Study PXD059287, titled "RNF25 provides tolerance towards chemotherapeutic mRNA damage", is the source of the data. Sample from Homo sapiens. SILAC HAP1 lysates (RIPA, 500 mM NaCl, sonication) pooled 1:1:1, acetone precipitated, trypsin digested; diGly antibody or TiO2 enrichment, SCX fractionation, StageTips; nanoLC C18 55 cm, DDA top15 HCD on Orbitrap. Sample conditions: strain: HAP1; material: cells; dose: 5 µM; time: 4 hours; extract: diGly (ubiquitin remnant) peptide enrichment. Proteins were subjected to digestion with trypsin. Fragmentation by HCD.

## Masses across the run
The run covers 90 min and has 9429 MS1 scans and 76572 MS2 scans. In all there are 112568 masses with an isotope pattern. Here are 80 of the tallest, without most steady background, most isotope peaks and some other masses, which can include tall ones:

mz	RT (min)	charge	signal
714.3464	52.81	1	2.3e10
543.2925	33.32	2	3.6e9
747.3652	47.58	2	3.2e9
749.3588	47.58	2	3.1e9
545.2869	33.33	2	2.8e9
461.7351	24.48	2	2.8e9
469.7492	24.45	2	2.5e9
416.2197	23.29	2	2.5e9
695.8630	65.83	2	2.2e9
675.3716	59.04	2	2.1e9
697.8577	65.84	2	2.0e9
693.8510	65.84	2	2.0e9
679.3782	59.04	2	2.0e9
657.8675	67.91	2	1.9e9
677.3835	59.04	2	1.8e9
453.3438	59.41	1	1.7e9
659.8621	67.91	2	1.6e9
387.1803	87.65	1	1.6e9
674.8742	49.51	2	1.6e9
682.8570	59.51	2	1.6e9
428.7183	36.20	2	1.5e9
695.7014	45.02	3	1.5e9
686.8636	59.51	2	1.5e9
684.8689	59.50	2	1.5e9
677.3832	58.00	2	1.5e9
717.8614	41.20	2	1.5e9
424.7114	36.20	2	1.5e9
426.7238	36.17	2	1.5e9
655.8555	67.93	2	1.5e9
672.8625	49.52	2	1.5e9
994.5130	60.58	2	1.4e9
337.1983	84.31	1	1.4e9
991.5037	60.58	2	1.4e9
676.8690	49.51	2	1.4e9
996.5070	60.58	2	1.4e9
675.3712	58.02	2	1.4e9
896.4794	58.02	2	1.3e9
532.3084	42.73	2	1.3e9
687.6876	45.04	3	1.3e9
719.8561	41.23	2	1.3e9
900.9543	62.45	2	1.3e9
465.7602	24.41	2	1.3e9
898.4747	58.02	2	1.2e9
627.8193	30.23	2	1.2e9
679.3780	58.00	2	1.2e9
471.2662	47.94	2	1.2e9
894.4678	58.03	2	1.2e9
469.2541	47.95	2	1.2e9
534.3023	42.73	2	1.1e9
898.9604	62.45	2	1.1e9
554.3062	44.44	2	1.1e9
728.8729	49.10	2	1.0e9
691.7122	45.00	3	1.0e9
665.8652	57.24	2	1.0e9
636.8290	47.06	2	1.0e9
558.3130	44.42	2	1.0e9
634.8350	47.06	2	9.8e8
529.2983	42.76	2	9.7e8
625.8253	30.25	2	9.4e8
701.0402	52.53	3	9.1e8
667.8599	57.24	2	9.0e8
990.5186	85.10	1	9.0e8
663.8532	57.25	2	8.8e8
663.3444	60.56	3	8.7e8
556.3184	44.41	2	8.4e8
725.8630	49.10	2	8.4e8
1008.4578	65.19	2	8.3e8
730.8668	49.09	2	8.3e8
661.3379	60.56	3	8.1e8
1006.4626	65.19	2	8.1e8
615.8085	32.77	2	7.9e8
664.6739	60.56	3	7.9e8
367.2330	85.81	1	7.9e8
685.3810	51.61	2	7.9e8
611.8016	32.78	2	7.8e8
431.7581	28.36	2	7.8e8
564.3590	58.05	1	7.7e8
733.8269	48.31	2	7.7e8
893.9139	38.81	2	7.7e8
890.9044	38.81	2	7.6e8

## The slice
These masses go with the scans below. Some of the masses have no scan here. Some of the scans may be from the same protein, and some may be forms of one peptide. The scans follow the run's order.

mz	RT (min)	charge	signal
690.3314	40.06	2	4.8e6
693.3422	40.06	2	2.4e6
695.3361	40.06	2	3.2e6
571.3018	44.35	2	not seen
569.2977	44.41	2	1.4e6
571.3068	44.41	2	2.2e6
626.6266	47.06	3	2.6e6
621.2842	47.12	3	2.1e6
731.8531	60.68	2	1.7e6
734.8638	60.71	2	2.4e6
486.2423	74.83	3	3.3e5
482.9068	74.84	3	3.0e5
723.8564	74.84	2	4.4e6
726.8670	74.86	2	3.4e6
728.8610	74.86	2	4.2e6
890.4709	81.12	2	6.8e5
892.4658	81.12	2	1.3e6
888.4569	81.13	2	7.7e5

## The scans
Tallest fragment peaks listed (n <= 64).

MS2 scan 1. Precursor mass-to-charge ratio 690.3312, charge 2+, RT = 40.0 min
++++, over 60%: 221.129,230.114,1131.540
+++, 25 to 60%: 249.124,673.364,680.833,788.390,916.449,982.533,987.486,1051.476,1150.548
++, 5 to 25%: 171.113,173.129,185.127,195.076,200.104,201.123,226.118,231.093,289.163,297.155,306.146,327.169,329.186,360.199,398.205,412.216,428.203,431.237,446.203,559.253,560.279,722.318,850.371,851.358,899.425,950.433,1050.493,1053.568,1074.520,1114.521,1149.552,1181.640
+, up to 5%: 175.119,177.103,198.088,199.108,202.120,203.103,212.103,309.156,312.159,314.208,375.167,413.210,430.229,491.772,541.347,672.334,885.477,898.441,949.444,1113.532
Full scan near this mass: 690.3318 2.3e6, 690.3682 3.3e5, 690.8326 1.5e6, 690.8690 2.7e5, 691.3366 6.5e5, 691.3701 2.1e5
Annotated peaks: 175.119 = y1, 289.163 = y3, 360.199 = y4, 431.237 = y5, 560.279 = y6, 673.364 = y7, 788.390 = y8, 916.449 = y9, 987.486 = y10, 1074.520 = y11, 1131.540 = y12, 249.124 = b2, 306.146 = b3, 898.441 = y9-18, 899.425 = y9-17, 1113.532 = y12-18, 1114.521 = y12-17, 375.167 = b4-18, 446.203 = b5-18, 221.129 = a2, 200.104 = int. AQ
Suggested sequence: TFGSAQDLEAAGGR (almost certain)

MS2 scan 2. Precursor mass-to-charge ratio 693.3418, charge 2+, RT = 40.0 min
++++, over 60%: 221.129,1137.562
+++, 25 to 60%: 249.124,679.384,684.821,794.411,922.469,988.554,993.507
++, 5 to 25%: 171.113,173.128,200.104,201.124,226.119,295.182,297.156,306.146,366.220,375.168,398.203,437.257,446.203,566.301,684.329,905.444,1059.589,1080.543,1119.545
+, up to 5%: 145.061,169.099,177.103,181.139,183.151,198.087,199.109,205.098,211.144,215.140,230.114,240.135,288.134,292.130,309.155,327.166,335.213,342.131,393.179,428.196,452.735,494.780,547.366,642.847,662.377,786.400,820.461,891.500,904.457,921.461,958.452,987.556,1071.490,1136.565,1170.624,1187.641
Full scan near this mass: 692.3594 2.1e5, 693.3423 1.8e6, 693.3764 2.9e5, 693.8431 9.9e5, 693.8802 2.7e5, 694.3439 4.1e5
Against scan 1, the neutral mass is about 6.02 Da heavier. The peaks in common include that scan's b2 and b3. Moved by the same mass: that scan's y1 to 181.139, y3 to 295.182, y4 to 366.220, y5 to 437.257, y6 to 566.301.
Annotated peaks: 181.139 = y1, 295.182 = y3, 366.220 = y4, 437.257 = y5, 566.301 = y6, 679.384 = y7, 794.411 = y8, 922.469 = y9, 993.507 = y10, 1080.543 = y11, 1137.562 = y12, 249.124 = b2, 306.146 = b3, 393.179 = b4, 904.457 = y9-18, 905.444 = y9-17, 452.735 = y9-18^2+, 1119.545 = y12-18, 288.134 = b3-18, 375.168 = b4-18, 446.203 = b5-18, 221.129 = a2, 145.061 = int. GS, 177.103 = int. FG-28, 200.104 = int. AQ, 205.098 = int. FG, 292.130 = int. FGS
Suggested sequence: TFGSAQDLEAAGGR(+6) (almost certain)

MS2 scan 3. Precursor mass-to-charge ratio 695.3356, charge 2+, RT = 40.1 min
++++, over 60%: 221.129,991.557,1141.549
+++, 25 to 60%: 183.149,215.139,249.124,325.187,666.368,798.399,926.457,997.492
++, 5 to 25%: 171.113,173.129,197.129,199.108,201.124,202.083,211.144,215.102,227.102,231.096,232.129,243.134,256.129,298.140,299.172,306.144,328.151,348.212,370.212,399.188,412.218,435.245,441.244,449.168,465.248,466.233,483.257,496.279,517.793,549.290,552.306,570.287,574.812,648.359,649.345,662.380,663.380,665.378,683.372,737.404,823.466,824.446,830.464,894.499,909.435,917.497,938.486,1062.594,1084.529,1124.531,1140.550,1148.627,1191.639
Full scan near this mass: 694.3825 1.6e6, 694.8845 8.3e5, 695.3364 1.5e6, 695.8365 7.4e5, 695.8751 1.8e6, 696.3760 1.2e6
Compared with scan 1, the neutral mass is about 10.01 Da heavier. Shared peaks include that scan's b2 and b3. Shifted by that mass: that scan's y3 to 299.172, y4 to 370.212, y5 to 441.244, y6 to 570.287, y7 to 683.372.
Annotated peaks: 299.172 = y3, 370.212 = y4, 441.244 = y5, 570.287 = y6, 683.372 = y7, 798.399 = y8, 926.457 = y9, 997.492 = y10, 1084.529 = y11, 1141.549 = y12, 249.124 = b2, 306.144 = b3, 909.435 = y9-17, 1124.531 = y12-17, 221.129 = a2
Suggested sequence: TFGSAQDLEAAGGR(+10) (almost certain)

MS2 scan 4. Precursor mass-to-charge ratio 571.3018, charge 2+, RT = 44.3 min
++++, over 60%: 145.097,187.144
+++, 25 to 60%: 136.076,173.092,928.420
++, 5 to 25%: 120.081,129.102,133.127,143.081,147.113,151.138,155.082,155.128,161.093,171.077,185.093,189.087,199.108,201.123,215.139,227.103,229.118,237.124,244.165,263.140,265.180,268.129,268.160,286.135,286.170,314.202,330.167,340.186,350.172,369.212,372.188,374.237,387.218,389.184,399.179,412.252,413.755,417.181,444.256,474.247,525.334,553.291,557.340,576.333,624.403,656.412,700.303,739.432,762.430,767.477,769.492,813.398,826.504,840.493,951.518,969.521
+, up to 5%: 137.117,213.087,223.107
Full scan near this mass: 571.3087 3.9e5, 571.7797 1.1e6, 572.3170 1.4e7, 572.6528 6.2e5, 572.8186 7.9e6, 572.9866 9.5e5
Annotated peaks: 151.138 = y1, 265.180 = y2, 412.252 = y3, 525.334 = y4, 624.403 = y5, 739.432 = y6, 969.521 = y8, 173.092 = b2, 133.127 = y1-18, 951.518 = y8-18, 155.082 = b2-18, 145.097 = a2, 120.081 = immonium F
Suggested sequence: TAETDVLFNK(+4) (highly likely)

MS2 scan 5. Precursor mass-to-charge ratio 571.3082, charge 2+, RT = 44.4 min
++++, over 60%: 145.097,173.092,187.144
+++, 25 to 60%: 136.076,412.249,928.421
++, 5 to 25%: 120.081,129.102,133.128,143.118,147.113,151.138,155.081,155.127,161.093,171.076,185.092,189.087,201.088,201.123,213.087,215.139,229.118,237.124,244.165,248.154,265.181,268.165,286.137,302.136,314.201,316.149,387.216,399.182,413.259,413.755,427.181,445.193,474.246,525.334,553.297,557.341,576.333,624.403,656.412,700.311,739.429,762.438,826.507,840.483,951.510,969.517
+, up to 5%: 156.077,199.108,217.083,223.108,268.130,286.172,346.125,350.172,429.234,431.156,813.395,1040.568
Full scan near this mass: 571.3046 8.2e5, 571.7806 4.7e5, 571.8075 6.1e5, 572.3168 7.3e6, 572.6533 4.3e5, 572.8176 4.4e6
Same precursor as scan 4 and at about the same time. Shared peaks include that scan's b2, y1, y2, y3, y4, y5, y6 and y8.
Annotated peaks: 151.138 = y1, 265.181 = y2, 412.249 = y3, 525.334 = y4, 624.403 = y5, 739.429 = y6, 840.483 = y7, 969.517 = y8, 1040.568 = y9, 173.092 = b2, 302.136 = b3, 133.128 = y1-18, 248.154 = y2-17, 951.510 = y8-18, 155.081 = b2-18, 145.097 = a2, 189.087 = int. TD-28, 201.088 = int. AE, 217.083 = int. TD, 316.149 = int. TDV, 346.125 = int. ETD, 429.234 = int. TDVL, 445.193 = int. ETDV, 120.081 = immonium F
Suggested sequence: TAETDVLFNK(+4) (almost certain)

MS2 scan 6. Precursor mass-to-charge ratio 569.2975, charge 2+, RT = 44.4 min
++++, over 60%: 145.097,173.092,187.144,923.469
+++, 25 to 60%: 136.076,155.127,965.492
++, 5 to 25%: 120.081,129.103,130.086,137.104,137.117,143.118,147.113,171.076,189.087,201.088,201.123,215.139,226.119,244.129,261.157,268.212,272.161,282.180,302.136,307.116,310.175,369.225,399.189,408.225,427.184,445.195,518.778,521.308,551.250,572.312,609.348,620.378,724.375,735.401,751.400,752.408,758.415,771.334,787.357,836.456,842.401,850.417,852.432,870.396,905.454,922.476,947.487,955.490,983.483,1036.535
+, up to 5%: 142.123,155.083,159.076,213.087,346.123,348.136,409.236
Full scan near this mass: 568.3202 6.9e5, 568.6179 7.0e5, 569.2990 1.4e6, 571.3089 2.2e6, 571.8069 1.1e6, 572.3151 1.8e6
Compared with scan 5, this peptide measures about 4.02 Da lighter. Shared peaks include scan 5's b2 and b3. Shifted by that mass: scan 5's y1 to 147.113, y2 to 261.157, y3 to 408.225, y4 to 521.308, y5 to 620.378.
Annotated peaks: 147.113 = y1, 261.157 = y2, 408.225 = y3, 521.308 = y4, 620.378 = y5, 735.401 = y6, 836.456 = y7, 965.492 = y8, 1036.535 = y9, 518.778 = y9^2+, 173.092 = b2, 302.136 = b3, 129.103 = y1-18, 130.086 = y1-17, 244.129 = y2-17, 947.487 = y8-18, 155.083 = b2-18, 145.097 = a2, 346.123 = int. ETD, 445.195 = int. ETDV, 120.081 = immonium F
Suggested sequence: TAETDVLFNK (almost certain)

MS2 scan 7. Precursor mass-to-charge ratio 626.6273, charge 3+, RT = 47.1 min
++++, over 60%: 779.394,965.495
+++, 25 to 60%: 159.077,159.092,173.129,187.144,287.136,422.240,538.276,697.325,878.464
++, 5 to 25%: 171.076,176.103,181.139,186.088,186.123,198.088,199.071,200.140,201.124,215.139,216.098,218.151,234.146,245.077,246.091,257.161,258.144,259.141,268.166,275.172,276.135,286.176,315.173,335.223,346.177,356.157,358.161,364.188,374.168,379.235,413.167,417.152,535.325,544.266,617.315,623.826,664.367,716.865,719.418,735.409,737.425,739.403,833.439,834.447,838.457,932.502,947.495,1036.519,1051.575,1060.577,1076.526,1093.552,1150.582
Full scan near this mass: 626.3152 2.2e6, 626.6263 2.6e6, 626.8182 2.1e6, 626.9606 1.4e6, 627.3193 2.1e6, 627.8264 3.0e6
Annotated peaks: 697.325 = y6, 833.439 = y7, 932.502 = y8, 623.826 = y10^2+, 716.865 = y11^2+, 216.098 = b2, 198.088 = b2-18, 199.071 = b2-17, 159.092 = immonium W
Suggested sequence: TNDDWWQVK(+8)PDENSK(+8) (highly likely)

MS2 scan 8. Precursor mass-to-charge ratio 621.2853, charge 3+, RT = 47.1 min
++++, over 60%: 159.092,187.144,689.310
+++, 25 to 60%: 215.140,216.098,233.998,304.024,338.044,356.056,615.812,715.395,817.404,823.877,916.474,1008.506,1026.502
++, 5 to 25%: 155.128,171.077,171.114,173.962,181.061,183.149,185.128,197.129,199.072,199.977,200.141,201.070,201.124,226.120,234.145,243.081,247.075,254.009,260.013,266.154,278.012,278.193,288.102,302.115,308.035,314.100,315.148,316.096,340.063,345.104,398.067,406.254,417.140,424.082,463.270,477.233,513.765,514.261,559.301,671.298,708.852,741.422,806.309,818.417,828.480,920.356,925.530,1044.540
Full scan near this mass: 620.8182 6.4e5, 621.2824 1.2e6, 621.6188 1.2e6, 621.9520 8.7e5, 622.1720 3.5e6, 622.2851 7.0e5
Compared with scan 7, the neutral mass is about 16.03 Da lighter. Shared peaks include that scan's b2. Shifted by that mass, divided by the ion's charge: scan 7's y7 to 817.404, y8 to 916.474, y10^2+ to 615.812, y11^2+ to 708.852.
Annotated peaks: 234.145 = y2, 477.233 = y4, 689.310 = y6, 817.404 = y7, 916.474 = y8, 1044.540 = y9, 615.812 = y10^2+, 708.852 = y11^2+, 823.877 = y13^2+, 216.098 = b2, 671.298 = y6-18, 513.765 = y9-18^2+, 514.261 = y9-17^2+, 199.072 = b2-17, 314.100 = b3-17, 345.104 = int. NDD, 417.140 = int. DDW, 159.092 = immonium W
Suggested sequence: TNDDWWQVKPDENSK (almost certain)

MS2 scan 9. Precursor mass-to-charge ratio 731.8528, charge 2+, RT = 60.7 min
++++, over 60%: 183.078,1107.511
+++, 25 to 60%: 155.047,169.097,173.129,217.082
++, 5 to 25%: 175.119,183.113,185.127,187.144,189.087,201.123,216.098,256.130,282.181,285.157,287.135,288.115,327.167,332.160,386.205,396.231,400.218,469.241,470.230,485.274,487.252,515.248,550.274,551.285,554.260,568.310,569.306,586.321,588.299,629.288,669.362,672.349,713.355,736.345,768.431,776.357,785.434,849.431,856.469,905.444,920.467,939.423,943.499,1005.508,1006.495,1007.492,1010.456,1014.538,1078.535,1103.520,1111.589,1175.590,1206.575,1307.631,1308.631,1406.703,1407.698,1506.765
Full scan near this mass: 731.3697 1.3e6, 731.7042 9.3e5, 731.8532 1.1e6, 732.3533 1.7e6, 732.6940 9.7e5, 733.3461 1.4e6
Annotated peaks: 175.119 = y1, 736.345 = y5, 849.431 = y6, 920.467 = y7, 1007.492 = y8, 1078.535 = y9, 1175.590 = y10, 588.299 = y10^2+, 217.082 = b2, 672.349 = y5-64, 785.434 = y6-64, 856.469 = y7-64, 943.499 = y8-64, 1014.538 = y9-64, 1111.589 = y10-64, 1010.456 = b10-18, 189.087 = a2
Suggested sequence: TDAPASALWDIM(ox)R (almost certain)

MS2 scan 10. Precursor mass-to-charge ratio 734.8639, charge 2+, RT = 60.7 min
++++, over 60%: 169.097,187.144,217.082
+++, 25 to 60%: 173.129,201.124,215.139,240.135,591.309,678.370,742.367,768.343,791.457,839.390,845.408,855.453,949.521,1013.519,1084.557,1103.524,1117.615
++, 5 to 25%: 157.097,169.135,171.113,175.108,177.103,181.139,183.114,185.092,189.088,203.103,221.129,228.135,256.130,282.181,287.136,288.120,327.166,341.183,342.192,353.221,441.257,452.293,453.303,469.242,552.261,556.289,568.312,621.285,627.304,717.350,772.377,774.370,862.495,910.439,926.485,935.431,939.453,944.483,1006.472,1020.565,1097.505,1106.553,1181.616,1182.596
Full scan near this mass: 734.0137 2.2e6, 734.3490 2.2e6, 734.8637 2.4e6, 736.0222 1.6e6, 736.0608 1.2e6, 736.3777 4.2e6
Compared with scan 9, this peptide measures about 6.02 Da heavier. The peaks in common include scan 9's b2. Moved by the same mass: that scan's y1 to 181.139, y5 to 742.367, y6 to 855.453, y7 to 926.485, y8 to 1013.519.
Annotated peaks: 181.139 = y1, 441.257 = y3, 556.289 = y4, 742.367 = y5, 855.453 = y6, 926.485 = y7, 1013.519 = y8, 1084.557 = y9, 1181.616 = y10, 591.309 = y10^2+, 217.082 = b2, 288.120 = b3, 678.370 = y5-64, 791.457 = y6-64, 862.495 = y7-64, 949.521 = y8-64, 1020.565 = y9-64, 1117.615 = y10-64, 189.088 = a2, 240.135 = int. APA, 256.130 = int. PAS, 327.166 = int. APAS
Suggested sequence: TDAPASALWDIM(ox)R(+6) (almost certain)

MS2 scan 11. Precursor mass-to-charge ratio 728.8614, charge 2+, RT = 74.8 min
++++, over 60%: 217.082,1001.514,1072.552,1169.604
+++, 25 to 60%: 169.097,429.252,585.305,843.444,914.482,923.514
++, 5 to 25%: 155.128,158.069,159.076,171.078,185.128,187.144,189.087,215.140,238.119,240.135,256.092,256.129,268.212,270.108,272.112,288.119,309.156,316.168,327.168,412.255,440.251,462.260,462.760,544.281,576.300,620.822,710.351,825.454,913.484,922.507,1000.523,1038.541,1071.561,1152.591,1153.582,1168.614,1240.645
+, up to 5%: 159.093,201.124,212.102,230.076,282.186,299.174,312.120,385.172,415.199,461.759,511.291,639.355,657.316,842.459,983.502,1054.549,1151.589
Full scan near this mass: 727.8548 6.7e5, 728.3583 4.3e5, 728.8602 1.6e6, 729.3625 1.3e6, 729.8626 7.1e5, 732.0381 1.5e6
Compared with scan 9, the neutral mass is about 5.98 Da lighter. Shared peaks include that scan's b2. Shifted by that mass: scan 9's y6 to 843.444, y7 to 914.482, y8 to 1001.514, y9 to 1072.552, y10 to 1169.604.
Annotated peaks: 185.128 = y1, 316.168 = y2, 429.252 = y3, 544.281 = y4, 843.444 = y6, 914.482 = y7, 1001.514 = y8, 1072.552 = y9, 1169.604 = y10, 585.305 = y10^2+, 1240.645 = y11, 620.822 = y11^2+, 217.082 = b2, 288.119 = b3, 385.172 = b4, 983.502 = y8-18, 1054.549 = y9-18, 1151.589 = y10-18, 576.300 = y10-18^2+, 270.108 = b3-18, 189.087 = a2, 159.076 = int. AS, 169.097 = int. AP, 238.119 = int. PAS-18, 240.135 = int. APA, 256.129 = int. PAS, 327.168 = int. APAS, 415.199 = int. LWD, 440.251 = int. PASAL, 159.093 = immonium W, 1152.591 = y10-18 M+1
Suggested sequence: TDAPASALWDIMR(+10) (almost certain)

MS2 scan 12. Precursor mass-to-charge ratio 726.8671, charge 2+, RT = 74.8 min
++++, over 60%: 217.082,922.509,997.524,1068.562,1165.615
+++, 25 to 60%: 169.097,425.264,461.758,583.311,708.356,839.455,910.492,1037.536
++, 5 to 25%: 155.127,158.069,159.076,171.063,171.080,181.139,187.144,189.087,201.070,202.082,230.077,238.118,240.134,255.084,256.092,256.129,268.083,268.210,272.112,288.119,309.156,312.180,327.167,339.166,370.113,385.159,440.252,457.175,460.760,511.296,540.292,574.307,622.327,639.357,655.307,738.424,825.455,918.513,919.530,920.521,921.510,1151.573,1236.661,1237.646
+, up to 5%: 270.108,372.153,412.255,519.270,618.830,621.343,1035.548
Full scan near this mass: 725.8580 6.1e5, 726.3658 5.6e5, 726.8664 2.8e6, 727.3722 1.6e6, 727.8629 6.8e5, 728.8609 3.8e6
Against scan 10, this peptide measures about 15.99 Da lighter. Shared peaks include scan 10's b2, b3 and y1. Shifted by that mass: that scan's y3 to 425.264, y4 to 540.292, y6 to 839.455, y7 to 910.492, y8 to 997.524.
Annotated peaks: 181.139 = y1, 312.180 = y2, 425.264 = y3, 540.292 = y4, 839.455 = y6, 910.492 = y7, 997.524 = y8, 1068.562 = y9, 1165.615 = y10, 583.311 = y10^2+, 1236.661 = y11, 618.830 = y11^2+, 217.082 = b2, 288.119 = b3, 708.356 = y5-18, 574.307 = y10-18^2+, 270.108 = b3-18, 189.087 = a2, 159.076 = int. AS, 169.097 = int. AP, 238.118 = int. PAS-18, 240.134 = int. APA, 256.129 = int. PAS, 327.167 = int. APAS, 440.252 = int. PASAL
Suggested sequence: TDAPASALWDIMR(+6) (almost certain)

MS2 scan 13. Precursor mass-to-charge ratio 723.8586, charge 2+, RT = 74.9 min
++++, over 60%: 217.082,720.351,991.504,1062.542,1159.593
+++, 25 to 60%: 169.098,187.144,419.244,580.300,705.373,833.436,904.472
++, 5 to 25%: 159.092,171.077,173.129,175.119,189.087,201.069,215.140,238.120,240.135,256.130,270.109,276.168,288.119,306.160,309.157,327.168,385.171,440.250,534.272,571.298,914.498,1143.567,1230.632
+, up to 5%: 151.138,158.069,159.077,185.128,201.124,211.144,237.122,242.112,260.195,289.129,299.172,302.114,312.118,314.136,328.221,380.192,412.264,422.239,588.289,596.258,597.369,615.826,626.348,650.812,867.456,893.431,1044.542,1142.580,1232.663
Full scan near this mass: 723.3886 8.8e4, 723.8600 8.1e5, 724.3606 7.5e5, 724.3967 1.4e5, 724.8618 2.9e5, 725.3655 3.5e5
Relative to scan 12, the neutral mass is about 6.02 Da lighter. Shared peaks include that scan's b2 and b3. Shifted by that mass: scan 12's y1 to 175.119, y2 to 306.160, y3 to 419.244, y4 to 534.272, y6 to 833.436.
Annotated peaks: 175.119 = y1, 306.160 = y2, 419.244 = y3, 534.272 = y4, 720.351 = y5, 833.436 = y6, 904.472 = y7, 991.504 = y8, 1062.542 = y9, 1159.593 = y10, 580.300 = y10^2+, 1230.632 = y11, 217.082 = b2, 288.119 = b3, 385.171 = b4, 571.298 = y10-18^2+, 270.109 = b3-18, 189.087 = a2, 159.077 = int. AS, 169.098 = int. AP, 185.128 = int. AL, 238.120 = int. PAS-18, 240.135 = int. APA, 256.130 = int. PAS, 302.114 = int. WD, 327.168 = int. APAS, 440.250 = int. PASAL, 159.092 = immonium W
Suggested sequence: TDAPASALWDIMR (almost certain)

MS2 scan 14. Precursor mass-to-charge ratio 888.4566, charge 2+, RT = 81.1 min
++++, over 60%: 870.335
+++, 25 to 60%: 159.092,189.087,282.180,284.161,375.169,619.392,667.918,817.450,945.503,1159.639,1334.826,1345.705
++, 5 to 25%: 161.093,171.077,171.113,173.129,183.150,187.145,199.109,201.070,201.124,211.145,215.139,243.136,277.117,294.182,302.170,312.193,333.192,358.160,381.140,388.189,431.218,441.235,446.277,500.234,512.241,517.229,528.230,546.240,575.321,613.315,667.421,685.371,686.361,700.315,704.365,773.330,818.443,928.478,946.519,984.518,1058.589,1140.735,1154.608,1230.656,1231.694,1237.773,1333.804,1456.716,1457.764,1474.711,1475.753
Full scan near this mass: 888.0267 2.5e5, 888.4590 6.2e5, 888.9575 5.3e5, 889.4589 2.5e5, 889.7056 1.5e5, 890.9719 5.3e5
Annotated peaks: 333.192 = y2, 446.277 = y3, 575.321 = y4, 704.365 = y5, 817.450 = y6, 945.503 = y7, 1058.589 = y8, 1159.639 = y9, 1230.656 = y10, 1345.705 = y11, 189.087 = b2, 302.170 = b3, 431.218 = b4, 546.240 = b5, 686.361 = y5-18, 928.478 = y7-17, 1456.716 = y12-18, 171.077 = b2-18, 284.161 = b3-18, 528.230 = b5-18, 700.315 = b7-18, 161.093 = a2, 358.160 = int. LED, 500.234 = int. QIEE, 159.092 = immonium W
Suggested sequence: TSLEDATLQIEELWK (almost certain)

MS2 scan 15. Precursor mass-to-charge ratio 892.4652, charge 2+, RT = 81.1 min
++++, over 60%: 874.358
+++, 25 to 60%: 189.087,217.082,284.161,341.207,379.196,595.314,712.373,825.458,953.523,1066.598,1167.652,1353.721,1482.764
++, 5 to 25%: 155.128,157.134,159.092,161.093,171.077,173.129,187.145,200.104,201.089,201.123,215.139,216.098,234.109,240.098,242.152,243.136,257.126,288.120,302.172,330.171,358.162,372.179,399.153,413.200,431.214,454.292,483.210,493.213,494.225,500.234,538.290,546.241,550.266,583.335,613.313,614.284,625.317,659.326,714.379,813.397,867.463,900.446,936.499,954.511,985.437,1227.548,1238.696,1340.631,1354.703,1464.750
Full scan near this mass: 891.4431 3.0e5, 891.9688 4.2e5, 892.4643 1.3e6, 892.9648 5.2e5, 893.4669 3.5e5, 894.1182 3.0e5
Compared with scan 14, the neutral mass is about 8.02 Da heavier. Shared peaks include scan 14's b2, b3, b4 and b5. Shifted by that mass: scan 14's y2 to 341.207, y3 to 454.292, y4 to 583.335, y5 to 712.373, y6 to 825.458.
Annotated peaks: 155.128 = y1, 341.207 = y2, 454.292 = y3, 583.335 = y4, 712.373 = y5, 825.458 = y6, 953.523 = y7, 1066.598 = y8, 1167.652 = y9, 1238.696 = y10, 1353.721 = y11, 1482.764 = y12, 189.087 = b2, 302.172 = b3, 431.214 = b4, 546.241 = b5, 936.499 = y7-17, 1464.750 = y12-18, 171.077 = b2-18, 284.161 = b3-18, 413.200 = b4-18, 813.397 = b8-18, 161.093 = a2, 173.129 = int. SL-28, 187.145 = int. TL-28, 201.123 = int. SL, 215.139 = int. TL, 242.152 = int. LQ, 243.136 = int. LE, 288.120 = int. DAT, 358.162 = int. LED, 372.179 = int. IEE, 500.234 = int. QIEE, 159.092 = immonium W
Suggested sequence: TSLEDATLQIEELWK(+8) (almost certain)

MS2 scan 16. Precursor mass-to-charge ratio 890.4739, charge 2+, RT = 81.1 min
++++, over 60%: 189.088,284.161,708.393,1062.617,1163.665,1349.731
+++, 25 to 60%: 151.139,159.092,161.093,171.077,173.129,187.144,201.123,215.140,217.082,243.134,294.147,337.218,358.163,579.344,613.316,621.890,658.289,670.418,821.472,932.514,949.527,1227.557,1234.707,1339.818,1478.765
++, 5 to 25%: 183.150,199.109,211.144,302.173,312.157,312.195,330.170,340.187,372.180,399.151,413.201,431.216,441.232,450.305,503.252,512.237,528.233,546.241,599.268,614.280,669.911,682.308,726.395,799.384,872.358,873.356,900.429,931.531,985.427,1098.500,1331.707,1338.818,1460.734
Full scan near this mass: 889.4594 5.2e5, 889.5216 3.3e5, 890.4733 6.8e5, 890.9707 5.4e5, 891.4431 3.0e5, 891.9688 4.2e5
Compared with scan 14, the neutral mass is about 4.03 Da heavier. The peaks in common include that scan's b2, b3, b4 and b5. Shifted by that mass: scan 14's y2 to 337.218, y3 to 450.305, y4 to 579.344, y5 to 708.393, y6 to 821.472.
Annotated peaks: 151.139 = y1, 337.218 = y2, 450.305 = y3, 579.344 = y4, 708.393 = y5, 821.472 = y6, 949.527 = y7, 1062.617 = y8, 1163.665 = y9, 1234.707 = y10, 1349.731 = y11, 1478.765 = y12, 189.088 = b2, 302.173 = b3, 431.216 = b4, 546.241 = b5, 931.531 = y7-18, 932.514 = y7-17, 1331.707 = y11-18, 171.077 = b2-18, 284.161 = b3-18, 413.201 = b4-18, 528.233 = b5-18, 599.268 = b6-18, 161.093 = a2, 173.129 = int. SL-28, 187.144 = int. TL-28, 201.123 = int. SL, 215.140 = int. TL, 243.134 = int. LE, 312.157 = int. SLE-18, 330.170 = int. SLE, 358.163 = int. LED, 372.180 = int. IEE, 159.092 = immonium W
Suggested sequence: TSLEDATLQIEELWK(+4) (almost certain)

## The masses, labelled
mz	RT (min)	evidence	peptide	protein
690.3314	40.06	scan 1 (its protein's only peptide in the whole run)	TFGSAQDLEAAGGR	ZNF324 (rests on one peptide)
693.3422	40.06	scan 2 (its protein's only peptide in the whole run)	TFGSAQDLEAAGGR(+6)	ZNF324 (rests on one peptide)
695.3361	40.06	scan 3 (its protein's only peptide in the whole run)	TFGSAQDLEAAGGR(+10)	ZNF324 (rests on one peptide)
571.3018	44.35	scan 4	TAETDVLFNK(+4)	PMS1
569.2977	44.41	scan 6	TAETDVLFNK	PMS1
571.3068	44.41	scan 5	TAETDVLFNK(+4)	PMS1
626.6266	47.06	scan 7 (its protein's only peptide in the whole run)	TNDDWWQVK(+8)PDENSK(+8)	ARHGAP12 (rests on one peptide)
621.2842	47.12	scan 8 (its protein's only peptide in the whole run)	TNDDWWQVKPDENSK	ARHGAP12 (rests on one peptide)
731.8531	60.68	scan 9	TDAPASALWDIM(ox)R	TRMT1
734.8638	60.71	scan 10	TDAPASALWDIM(ox)R(+6)	TRMT1
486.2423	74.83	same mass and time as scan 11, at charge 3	TDAPASALWDIMR(+10)	TRMT1
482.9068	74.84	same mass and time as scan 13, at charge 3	TDAPASALWDIMR	TRMT1
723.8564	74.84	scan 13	TDAPASALWDIMR	TRMT1
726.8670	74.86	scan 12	TDAPASALWDIMR(+6)	TRMT1
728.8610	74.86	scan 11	TDAPASALWDIMR(+10)	TRMT1
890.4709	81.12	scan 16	TSLEDATLQIEELWK(+4)	PMS1
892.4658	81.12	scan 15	TSLEDATLQIEELWK(+8)	PMS1
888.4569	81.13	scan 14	TSLEDATLQIEELWK	PMS1

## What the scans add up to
- Scans 4, 5, 6, 14, 15 and 16: 2 peptides of PMS1 protein homolog 1 (PMS1, P54277). These scans cover residues 363-372 and 596-610 of its 932 residues.